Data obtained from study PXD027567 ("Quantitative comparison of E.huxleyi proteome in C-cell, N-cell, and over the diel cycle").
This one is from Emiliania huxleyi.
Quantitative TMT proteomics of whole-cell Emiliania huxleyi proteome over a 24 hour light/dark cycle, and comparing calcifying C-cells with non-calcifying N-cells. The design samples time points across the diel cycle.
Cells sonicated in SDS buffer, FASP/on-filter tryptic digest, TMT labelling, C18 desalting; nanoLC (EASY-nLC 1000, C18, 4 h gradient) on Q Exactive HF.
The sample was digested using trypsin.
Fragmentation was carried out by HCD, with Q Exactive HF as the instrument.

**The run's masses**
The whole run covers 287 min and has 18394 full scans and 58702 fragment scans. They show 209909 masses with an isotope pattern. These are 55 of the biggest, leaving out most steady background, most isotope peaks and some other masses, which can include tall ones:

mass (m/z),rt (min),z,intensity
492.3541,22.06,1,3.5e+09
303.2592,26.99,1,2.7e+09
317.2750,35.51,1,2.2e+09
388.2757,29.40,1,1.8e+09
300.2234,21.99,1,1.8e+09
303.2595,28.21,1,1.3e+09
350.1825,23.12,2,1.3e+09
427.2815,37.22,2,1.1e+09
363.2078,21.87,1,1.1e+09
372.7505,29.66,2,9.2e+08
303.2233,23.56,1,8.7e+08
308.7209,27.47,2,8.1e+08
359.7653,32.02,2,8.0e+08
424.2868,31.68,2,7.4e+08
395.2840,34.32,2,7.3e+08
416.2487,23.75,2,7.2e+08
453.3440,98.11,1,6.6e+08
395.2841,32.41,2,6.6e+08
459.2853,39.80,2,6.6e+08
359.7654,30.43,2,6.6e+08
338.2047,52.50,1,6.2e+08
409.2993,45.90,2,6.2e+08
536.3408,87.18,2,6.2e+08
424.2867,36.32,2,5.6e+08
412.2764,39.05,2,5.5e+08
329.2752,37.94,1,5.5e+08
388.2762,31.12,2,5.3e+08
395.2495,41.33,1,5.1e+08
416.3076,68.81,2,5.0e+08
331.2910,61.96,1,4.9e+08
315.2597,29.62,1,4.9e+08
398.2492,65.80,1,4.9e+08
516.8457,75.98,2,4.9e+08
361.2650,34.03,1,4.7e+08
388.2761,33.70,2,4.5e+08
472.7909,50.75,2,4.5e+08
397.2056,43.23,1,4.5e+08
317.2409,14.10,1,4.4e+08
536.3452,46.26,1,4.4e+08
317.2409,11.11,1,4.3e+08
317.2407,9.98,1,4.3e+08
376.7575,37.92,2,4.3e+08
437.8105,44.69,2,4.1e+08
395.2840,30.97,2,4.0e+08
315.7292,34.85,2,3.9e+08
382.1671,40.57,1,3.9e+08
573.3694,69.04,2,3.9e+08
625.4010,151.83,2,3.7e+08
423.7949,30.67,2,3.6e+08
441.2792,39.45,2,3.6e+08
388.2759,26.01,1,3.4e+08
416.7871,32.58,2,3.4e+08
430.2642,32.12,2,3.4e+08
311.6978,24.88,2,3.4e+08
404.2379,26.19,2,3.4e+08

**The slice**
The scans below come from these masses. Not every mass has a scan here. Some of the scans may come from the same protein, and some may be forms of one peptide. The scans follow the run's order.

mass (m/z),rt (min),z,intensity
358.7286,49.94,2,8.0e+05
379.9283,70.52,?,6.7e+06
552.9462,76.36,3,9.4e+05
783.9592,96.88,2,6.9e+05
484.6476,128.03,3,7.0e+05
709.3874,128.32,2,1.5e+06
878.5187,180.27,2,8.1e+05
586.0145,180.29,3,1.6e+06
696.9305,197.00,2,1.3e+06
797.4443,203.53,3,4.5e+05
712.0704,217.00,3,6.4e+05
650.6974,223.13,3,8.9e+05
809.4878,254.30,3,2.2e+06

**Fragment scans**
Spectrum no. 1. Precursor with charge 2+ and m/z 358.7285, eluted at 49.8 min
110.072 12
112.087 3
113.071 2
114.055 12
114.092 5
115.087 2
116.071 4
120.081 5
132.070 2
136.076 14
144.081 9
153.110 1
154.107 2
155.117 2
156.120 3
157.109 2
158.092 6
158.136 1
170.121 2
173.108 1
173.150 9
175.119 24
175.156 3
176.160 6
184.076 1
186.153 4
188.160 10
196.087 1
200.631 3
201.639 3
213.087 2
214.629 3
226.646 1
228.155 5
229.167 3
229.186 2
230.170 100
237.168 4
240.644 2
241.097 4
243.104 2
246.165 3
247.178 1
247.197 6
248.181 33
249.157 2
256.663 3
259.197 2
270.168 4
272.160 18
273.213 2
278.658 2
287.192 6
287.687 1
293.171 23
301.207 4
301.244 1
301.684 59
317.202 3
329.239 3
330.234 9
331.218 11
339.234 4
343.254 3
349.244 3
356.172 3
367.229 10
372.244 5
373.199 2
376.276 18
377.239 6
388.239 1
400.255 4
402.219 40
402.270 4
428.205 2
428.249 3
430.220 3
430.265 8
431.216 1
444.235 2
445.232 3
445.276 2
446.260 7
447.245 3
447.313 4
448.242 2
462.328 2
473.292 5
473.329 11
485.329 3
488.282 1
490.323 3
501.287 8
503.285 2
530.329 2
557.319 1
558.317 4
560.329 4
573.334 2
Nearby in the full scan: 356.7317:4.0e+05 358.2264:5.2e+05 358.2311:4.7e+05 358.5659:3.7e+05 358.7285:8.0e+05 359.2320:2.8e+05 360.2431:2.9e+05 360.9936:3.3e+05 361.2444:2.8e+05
Peak identities: no ion series assigned
ID: unassigned

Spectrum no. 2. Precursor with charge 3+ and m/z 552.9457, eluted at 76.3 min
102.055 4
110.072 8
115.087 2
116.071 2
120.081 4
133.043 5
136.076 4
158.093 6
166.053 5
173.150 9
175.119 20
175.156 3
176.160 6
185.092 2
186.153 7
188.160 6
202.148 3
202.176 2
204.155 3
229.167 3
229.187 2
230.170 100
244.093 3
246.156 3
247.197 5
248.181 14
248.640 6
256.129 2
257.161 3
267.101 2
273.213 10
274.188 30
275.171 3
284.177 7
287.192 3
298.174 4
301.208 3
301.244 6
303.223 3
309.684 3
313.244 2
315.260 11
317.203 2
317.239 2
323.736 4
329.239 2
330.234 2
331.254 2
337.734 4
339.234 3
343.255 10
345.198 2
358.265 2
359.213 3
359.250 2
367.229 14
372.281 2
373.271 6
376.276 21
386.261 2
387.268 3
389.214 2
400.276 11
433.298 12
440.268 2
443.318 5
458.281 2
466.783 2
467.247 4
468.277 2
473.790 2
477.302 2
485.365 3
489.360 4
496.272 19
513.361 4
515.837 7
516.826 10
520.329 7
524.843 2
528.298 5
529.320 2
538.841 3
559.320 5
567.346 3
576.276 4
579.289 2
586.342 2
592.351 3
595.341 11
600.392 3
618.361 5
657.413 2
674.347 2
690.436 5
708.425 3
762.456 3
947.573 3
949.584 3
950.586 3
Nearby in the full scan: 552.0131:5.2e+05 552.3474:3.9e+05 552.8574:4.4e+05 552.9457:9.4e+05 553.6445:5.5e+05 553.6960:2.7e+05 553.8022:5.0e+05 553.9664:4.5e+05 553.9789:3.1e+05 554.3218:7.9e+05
Peak identities: 175.119: y1 +R, 274.188: y2 +V, 389.214: y3 +D, 559.320: y5 +GI, 674.347: y6 +D, 367.229: b1 +[+229.1629]-H, 496.272: b2 +E, 248.640: b2^2, 595.341: b3 +V, 298.174: b3^2, 708.425: b4 +L, 158.093: y1-17, 257.161: y2-17, 339.234: a1, 468.277: a2, 567.346: a3, 102.055: imm. E, 110.072: imm. H, 133.043: imm. C(cam), 230.170: cleaved tag
ID: [+229.1629]-HEVLC[+57.0215]DDGIDVR
Match probability: 99%
Other contenders: none
From: ABC transporter domain-containing protein (EHUX00137_LOCUS9665, A0A7S3RXS0)

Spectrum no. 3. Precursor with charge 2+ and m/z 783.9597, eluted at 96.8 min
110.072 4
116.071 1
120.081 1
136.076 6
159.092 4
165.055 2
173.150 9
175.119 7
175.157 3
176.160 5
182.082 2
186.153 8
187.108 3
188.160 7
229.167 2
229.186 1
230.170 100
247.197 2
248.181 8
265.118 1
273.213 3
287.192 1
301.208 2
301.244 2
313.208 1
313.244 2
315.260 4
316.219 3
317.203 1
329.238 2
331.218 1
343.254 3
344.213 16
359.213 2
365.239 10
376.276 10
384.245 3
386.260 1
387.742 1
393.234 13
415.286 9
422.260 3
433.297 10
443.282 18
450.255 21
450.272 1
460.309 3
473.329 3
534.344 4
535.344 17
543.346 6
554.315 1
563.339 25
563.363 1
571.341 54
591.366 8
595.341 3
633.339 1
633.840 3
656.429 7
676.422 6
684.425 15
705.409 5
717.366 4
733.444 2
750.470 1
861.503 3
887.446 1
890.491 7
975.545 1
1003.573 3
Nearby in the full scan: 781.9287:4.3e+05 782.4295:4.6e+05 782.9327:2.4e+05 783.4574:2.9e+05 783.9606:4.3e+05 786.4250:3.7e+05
Peak identities: 376.276: y1 +K[+229.1629], 433.297: y2 +G, 534.344: y3 +T, 591.366: y4 +G, 705.409: y5 +N, 890.491: y7 +GQ, 1003.573: y8 +I, 393.234: b1 +[+229.1629]-Y, 450.255: b2 +G, 563.339: b3 +L, 676.422: b4 +I, 733.444: b5 +G, 861.503: b6 +Q, 975.545: b7 +N, 415.286: y2-18, 365.239: a1, 422.260: a2, 535.344: a3, 136.076: imm. Y, 230.170: cleaved tag
ID: [+229.1629]-YGLIGQNGTGK[+229.1629] isolated at M+1
Match probability: 99%
Other contenders: none
From: ABC transporter domain-containing protein (EHUX00137_LOCUS9665, A0A7S3RXS0)

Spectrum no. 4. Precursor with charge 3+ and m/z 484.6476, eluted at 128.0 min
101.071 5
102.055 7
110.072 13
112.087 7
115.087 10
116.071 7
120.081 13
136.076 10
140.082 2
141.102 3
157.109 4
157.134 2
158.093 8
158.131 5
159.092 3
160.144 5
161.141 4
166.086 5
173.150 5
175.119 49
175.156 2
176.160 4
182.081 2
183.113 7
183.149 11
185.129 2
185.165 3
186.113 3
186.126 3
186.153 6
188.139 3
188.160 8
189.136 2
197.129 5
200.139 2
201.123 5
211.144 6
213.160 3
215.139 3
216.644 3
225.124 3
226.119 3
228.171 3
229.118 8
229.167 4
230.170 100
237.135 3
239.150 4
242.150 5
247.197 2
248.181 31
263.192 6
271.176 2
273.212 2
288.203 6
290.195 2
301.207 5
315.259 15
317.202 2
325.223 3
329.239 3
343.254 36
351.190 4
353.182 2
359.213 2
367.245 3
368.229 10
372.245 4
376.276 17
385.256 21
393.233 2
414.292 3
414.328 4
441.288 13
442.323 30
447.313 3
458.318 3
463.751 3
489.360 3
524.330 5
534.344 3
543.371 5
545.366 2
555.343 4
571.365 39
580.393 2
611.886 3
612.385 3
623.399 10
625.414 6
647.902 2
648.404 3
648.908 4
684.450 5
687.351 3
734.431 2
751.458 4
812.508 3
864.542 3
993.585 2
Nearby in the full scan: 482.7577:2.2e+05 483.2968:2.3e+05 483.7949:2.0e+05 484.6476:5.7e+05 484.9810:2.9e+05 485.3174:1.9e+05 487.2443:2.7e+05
Peak identities: 175.119: y1 +R, 288.203: y2 +I, 385.256: y3 +P, 441.288: y7^2, 555.343: y9^2 +VE, 343.254: b1 +[+229.1629]-L, 442.323: b2 +V, 571.365: b3 +E, 684.450: b4 +L, 812.508: b5 +Q, 534.344: b7^2 +VR, 157.109: y1-18, 158.093: y1-17, 271.176: y2-17, 367.245: y3-18, 368.229: y3-17, 524.330: y4-17, 623.399: y5-17, 751.458: y6-17, 864.542: y7-17, 993.585: y8-17, 315.259: a1, 414.328: a2, 543.371: a3, 101.071: imm. Q, 102.055: imm. E, 112.087: imm. R-17, 230.170: cleaved tag
ID: [+229.1629]-LVELQVRPIR
Match probability: 99%
Other contenders: none
From: Upf1 domain-containing protein (EHUX00137_LOCUS25955, A0A6V2SSP1)

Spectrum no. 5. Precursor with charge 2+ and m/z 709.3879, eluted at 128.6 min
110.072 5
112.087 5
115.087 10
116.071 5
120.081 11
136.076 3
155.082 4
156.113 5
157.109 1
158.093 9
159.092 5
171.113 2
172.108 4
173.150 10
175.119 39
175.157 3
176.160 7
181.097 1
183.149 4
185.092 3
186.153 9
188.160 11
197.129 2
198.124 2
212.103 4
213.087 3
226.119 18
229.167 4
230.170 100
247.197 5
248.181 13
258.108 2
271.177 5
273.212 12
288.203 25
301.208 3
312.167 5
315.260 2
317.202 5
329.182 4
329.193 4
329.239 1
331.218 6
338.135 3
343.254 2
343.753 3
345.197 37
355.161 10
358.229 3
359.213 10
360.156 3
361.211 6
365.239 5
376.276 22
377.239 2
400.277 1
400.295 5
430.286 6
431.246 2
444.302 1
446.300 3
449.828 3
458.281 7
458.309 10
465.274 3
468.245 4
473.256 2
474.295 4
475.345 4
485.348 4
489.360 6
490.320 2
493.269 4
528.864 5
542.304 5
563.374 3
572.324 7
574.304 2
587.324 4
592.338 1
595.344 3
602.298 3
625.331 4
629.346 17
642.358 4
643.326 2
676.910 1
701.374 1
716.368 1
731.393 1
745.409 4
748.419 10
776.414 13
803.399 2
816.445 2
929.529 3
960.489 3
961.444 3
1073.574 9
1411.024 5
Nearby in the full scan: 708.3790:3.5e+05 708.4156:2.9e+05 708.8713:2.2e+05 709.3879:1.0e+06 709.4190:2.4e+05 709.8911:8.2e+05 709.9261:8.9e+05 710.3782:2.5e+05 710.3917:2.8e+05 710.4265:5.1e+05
Peak identities: 175.119: y1 +R, 288.203: y2 +L, 642.358: y5 +PQE, 960.489: y8 +NGF, 1073.574: y9 +I, 345.197: b1 +[+229.1629]-D, 458.281: b2 +I, 572.324: b3 +N, 629.346: b4 +G, 776.414: b5 +F, 157.109: y1-18, 158.093: y1-17, 271.177: y2-17, 625.331: y5-17, 317.202: a1, 430.286: a2, 748.419: a5, 355.161: internal PQE, 468.245: internal PQEL, 112.087: imm. R-17, 120.081: imm. F, 230.170: cleaved tag
ID: [+229.1629]-DINGFPQELR
Match probability: 99%
Other contenders: none
From: ABC transporter domain-containing protein (EHUX00137_LOCUS9665, A0A7S3RXS0)

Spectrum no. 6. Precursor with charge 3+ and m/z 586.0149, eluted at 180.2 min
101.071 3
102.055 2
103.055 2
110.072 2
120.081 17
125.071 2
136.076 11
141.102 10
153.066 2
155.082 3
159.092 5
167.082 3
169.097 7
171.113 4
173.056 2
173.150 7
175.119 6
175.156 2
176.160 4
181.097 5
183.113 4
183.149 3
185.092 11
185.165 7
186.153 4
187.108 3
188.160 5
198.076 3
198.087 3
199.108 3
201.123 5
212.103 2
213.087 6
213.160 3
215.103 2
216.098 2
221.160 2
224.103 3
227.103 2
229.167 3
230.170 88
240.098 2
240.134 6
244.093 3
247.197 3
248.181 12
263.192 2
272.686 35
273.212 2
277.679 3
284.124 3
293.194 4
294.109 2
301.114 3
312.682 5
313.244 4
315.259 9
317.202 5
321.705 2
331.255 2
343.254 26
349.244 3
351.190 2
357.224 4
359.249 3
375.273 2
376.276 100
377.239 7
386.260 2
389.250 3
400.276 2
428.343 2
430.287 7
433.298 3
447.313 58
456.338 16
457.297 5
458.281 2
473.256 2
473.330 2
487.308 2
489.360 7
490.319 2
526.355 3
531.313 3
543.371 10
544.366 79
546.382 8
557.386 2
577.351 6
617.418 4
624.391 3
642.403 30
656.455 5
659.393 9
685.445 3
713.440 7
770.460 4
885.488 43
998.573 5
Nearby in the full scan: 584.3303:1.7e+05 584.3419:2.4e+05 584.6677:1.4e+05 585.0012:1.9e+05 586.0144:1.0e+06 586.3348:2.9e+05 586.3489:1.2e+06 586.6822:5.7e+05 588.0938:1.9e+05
Peak identities: 376.276: y1 +K[+229.1629], 447.313: y2 +A, 544.366: y3 +P, 272.686: y3^2, 659.393: y4 +D, 343.254: b1 +[+229.1629]-L, 456.338: b2 +L, 642.403: b4 +EG, 713.440: b5 +A, 770.460: b6 +G, 885.488: b7 +D, 998.573: b8 +L, 359.249: y1-17, 430.287: y2-17, 526.355: y3-18, 624.391: b4-18, 315.259: a1, 428.343: a2, 557.386: a3, 685.445: a5, 141.102: internal PA-28, 169.097: internal PA, 173.056: internal GD, 185.092: internal DP-28, 185.165: internal LV-28, 187.108: internal VD-28, 213.087: internal DP, 213.160: internal LV, 215.103: internal VD, 244.093: internal AGD, 284.124: internal DPA, 301.114: internal GAGD, 102.055: imm. E, 230.170: cleaved tag
ID: [+229.1629]-LLEGAGDLVDPAK[+229.1629]
Match probability: 99%
Other contenders: none
From: ABC transporter domain-containing protein (EHUX00137_LOCUS9665, A0A7S3RXS0)

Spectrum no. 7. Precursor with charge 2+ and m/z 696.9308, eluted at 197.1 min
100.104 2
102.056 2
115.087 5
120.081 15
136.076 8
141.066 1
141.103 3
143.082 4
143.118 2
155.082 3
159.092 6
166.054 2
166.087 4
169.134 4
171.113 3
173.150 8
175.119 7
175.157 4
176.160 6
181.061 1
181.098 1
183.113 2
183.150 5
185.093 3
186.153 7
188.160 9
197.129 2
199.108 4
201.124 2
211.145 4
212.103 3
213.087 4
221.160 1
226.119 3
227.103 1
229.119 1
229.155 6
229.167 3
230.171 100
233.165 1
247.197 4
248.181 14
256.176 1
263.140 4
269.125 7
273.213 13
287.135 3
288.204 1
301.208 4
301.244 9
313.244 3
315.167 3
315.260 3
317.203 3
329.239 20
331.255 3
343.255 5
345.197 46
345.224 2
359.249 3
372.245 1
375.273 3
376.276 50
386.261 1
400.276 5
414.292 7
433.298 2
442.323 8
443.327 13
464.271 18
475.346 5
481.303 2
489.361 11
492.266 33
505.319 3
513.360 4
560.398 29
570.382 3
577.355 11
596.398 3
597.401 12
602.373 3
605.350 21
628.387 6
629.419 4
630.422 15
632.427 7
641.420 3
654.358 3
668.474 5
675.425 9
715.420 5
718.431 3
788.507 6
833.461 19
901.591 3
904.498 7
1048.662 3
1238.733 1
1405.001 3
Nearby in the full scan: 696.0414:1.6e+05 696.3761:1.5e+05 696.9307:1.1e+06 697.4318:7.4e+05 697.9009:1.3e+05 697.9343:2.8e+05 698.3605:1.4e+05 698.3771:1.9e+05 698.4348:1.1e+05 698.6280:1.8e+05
Peak identities: 376.276: y1 +K[+229.1629], 489.361: y2 +L, 560.398: y3 +A, 675.425: y4 +D, 788.507: y5 +I, 901.591: y6 +I, 1048.662: y7 +F, 345.197: b1 +[+229.1629]-D, 492.266: b2 +F, 605.350: b3 +I, 718.431: b4 +I, 833.461: b5 +D, 904.498: b6 +A, 359.249: y1-17, 317.203: a1, 464.271: a2, 577.355: a3, 120.081: imm. F, 230.171: cleaved tag
ID: [+229.1629]-DFIIDALK[+229.1629]
Match probability: 99%
Other contenders: none
From: ABC transporter domain-containing protein (EHUX00137_LOCUS9665, A0A7S3RXS0)
Looks chimeric with: [+229.1629]-GLIDSLASVAPDM[+15.9949]PEIGR (3+, m/z 696.04): 175.119: y1, 345.224: y3, 400.276: b2, 513.360: b3, 628.387: b4, 715.420: b5

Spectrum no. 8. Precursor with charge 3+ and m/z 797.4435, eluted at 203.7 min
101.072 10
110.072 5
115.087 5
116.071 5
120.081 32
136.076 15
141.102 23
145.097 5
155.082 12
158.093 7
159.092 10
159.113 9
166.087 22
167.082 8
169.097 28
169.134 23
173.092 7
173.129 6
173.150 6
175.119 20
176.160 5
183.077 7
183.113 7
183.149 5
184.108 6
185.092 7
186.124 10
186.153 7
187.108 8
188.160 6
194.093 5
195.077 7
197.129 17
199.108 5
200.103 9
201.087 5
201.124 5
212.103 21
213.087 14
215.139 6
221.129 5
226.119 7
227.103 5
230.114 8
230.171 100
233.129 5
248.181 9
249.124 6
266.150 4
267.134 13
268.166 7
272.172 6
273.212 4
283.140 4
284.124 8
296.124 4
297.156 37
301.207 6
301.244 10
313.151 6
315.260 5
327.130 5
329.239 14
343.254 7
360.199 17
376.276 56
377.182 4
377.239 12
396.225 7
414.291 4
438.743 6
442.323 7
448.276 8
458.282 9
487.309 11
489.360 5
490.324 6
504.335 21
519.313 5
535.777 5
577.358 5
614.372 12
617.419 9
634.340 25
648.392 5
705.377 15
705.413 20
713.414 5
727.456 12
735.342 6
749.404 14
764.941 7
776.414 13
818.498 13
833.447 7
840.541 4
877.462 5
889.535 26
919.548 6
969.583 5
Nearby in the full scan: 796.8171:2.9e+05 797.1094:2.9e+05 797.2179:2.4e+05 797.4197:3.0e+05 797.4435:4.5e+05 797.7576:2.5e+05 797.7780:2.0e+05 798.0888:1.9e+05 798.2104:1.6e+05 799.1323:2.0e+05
Peak identities: 175.119: y1 +R, 360.199: y3 +GQ, 735.342: y6 +PYD, 377.239: b1 +[+229.1629]-F, 490.324: b2 +L, 577.358: b3 +S, 648.392: b4 +A, 705.413: b5 +G, 818.498: b6 +I, 889.535: b7 +A, 158.093: y1-17, 101.072: imm. Q, 120.081: imm. F, 136.076: imm. Y, 230.171: cleaved tag
ID: [+229.1629]-FLSAGIAPAQVGVITPYDGQR isolated at M+1
Match probability: 99%
Other contenders: none
From: Upf1 domain-containing protein (EHUX00137_LOCUS25955, A0A6V2SSP1)

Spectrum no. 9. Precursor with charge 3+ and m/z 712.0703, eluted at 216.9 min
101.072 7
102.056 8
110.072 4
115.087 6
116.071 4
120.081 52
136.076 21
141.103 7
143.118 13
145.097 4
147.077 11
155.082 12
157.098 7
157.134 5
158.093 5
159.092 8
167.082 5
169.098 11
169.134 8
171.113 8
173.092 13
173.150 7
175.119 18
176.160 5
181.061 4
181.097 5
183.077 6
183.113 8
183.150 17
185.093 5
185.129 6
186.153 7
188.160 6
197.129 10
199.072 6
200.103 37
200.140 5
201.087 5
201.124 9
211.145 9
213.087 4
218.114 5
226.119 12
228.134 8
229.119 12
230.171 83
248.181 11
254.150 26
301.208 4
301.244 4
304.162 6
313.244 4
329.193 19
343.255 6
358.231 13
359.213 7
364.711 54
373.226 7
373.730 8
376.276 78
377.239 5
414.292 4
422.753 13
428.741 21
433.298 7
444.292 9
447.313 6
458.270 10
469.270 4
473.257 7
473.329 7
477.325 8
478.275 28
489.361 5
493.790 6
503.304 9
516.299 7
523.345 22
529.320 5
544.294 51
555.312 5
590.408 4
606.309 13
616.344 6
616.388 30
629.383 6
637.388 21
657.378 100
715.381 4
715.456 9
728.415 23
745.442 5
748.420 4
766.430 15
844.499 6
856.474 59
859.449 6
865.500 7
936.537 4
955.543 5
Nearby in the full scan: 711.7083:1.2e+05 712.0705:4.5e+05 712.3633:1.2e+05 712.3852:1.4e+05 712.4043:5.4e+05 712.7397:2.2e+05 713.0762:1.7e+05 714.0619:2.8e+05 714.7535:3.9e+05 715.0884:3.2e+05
Peak identities: 376.276: y1 +K[+229.1629], 523.345: y2 +F, 637.388: y3 +N, 766.430: y4 +E, 865.500: y5 +V, 936.537: y6 +A, 359.213: b1 +[+229.1629]-E, 473.257: b3 +GG, 544.294: b4 +A, 657.378: b5 +L, 728.415: b6 +A, 856.474: b7 +Q, 955.543: b8 +V, 748.420: y4-18, 516.299: a4, 629.383: a5, 101.072: imm. Q, 102.056: imm. E, 120.081: imm. F, 230.171: cleaved tag
ID: [+229.1629]-EGGALAQVATAAVENFK[+229.1629]
Match probability: 99%
Other contenders: none
From: ABC transporter domain-containing protein (EHUX00137_LOCUS9665, A0A7S3RXS0)

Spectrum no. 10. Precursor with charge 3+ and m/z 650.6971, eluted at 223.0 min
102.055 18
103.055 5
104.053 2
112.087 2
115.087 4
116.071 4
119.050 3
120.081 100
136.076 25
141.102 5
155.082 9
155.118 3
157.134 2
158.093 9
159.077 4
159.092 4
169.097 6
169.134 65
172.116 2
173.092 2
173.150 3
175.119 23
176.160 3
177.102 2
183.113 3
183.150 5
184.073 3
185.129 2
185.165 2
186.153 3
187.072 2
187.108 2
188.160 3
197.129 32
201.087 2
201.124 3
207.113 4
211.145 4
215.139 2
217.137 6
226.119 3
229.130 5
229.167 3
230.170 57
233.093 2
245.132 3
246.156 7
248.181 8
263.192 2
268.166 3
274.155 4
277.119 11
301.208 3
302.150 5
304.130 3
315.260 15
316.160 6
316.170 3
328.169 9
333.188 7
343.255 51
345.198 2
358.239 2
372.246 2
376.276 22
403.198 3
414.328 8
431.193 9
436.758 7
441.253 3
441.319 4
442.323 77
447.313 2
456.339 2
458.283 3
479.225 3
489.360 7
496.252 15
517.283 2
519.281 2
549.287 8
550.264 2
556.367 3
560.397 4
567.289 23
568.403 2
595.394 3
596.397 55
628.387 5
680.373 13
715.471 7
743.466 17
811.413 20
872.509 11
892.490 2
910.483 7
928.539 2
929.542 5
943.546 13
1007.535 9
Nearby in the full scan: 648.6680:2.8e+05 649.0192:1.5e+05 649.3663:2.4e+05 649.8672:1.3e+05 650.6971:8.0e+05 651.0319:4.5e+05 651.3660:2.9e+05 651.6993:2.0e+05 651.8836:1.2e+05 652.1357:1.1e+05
Peak identities: no ion series assigned
ID: unidentified

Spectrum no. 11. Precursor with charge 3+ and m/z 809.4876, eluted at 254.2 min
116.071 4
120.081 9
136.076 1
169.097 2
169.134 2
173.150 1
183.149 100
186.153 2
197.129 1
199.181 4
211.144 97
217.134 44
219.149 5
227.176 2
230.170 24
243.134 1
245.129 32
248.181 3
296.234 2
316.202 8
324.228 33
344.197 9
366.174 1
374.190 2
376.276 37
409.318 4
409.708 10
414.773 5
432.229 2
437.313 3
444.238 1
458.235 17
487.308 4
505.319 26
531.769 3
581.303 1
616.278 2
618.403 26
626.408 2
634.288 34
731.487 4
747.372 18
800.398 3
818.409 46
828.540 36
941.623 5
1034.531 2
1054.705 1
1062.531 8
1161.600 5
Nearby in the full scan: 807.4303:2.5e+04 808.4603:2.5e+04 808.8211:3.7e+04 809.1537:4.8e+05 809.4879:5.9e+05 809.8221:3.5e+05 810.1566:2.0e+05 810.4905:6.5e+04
Peak identities: 376.276: y1 +K[+229.1629], 505.319: y2 +E, 618.403: y3 +L, 731.487: y4 +L, 828.540: y5 +P, 414.773: y5^2, 941.623: y6 +L, 1054.705: y7 +L, 432.229: b2 +[+229.1629]-DS, 634.288: b4 +SD, 747.372: b5 +I, 818.409: b6 +A, 1062.531: b8 +PF, 1161.600: b9 +V, 487.308: y2-18, 616.278: b4-18, 800.398: b6-18, 1034.531: a8, 324.228: internal PLL, 344.197: internal PFV, 437.313: internal PLLL, 120.081: imm. F, 230.170: cleaved tag
ID: [+229.1629]-DSSDIAPFVPLLLPLLEK[+229.1629] isolated at M+1
Match probability: 99%
Other contenders: none
From: ABC transporter domain-containing protein (EHUX00137_LOCUS9665, A0A7S3RXS0)

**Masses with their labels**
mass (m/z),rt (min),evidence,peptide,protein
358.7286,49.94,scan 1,unknown,-
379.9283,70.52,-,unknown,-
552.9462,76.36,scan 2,[+229.1629]-HEVLC[+57.0215]DDGIDVR,ABC transporter domain-containing protein (A0A7S3RXS0)
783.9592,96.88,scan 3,[+229.1629]-YGLIGQNGTGK[+229.1629] isolated at M+1,ABC transporter domain-containing protein (A0A7S3RXS0)
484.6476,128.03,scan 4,[+229.1629]-LVELQVRPIR,Upf1 domain-containing protein (A0A6V2SSP1)
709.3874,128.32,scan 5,[+229.1629]-DINGFPQELR,ABC transporter domain-containing protein (A0A7S3RXS0)
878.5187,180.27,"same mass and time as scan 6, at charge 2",[+229.1629]-LLEGAGDLVDPAK[+229.1629],ABC transporter domain-containing protein (A0A7S3RXS0)
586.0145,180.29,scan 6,[+229.1629]-LLEGAGDLVDPAK[+229.1629],ABC transporter domain-containing protein (A0A7S3RXS0)
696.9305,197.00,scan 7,[+229.1629]-DFIIDALK[+229.1629],ABC transporter domain-containing protein (A0A7S3RXS0)
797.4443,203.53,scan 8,[+229.1629]-FLSAGIAPAQVGVITPYDGQR isolated at M+1,Upf1 domain-containing protein (A0A6V2SSP1)
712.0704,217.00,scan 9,[+229.1629]-EGGALAQVATAAVENFK[+229.1629],ABC transporter domain-containing protein (A0A7S3RXS0)
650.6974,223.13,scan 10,unknown,-
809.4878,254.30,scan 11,[+229.1629]-DSSDIAPFVPLLLPLLEK[+229.1629] isolated at M+1,ABC transporter domain-containing protein (A0A7S3RXS0)

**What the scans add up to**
- Scans 2, 3, 5, 6, 7, 9 and 11: 7 peptides of ABC transporter domain-containing protein (EHUX00137_LOCUS9665, A0A7S3RXS0). These scans cover residues 49-56, 117-134, 154-166, 237-253, 302-312, 323-332 and 338-349 of its 810 residues.
- Scans 4 and 8: 2 peptides of Upf1 domain-containing protein (EHUX00137_LOCUS25955, A0A6V2SSP1). These scans cover residues 687-696 and 779-799 of its 1107 residues.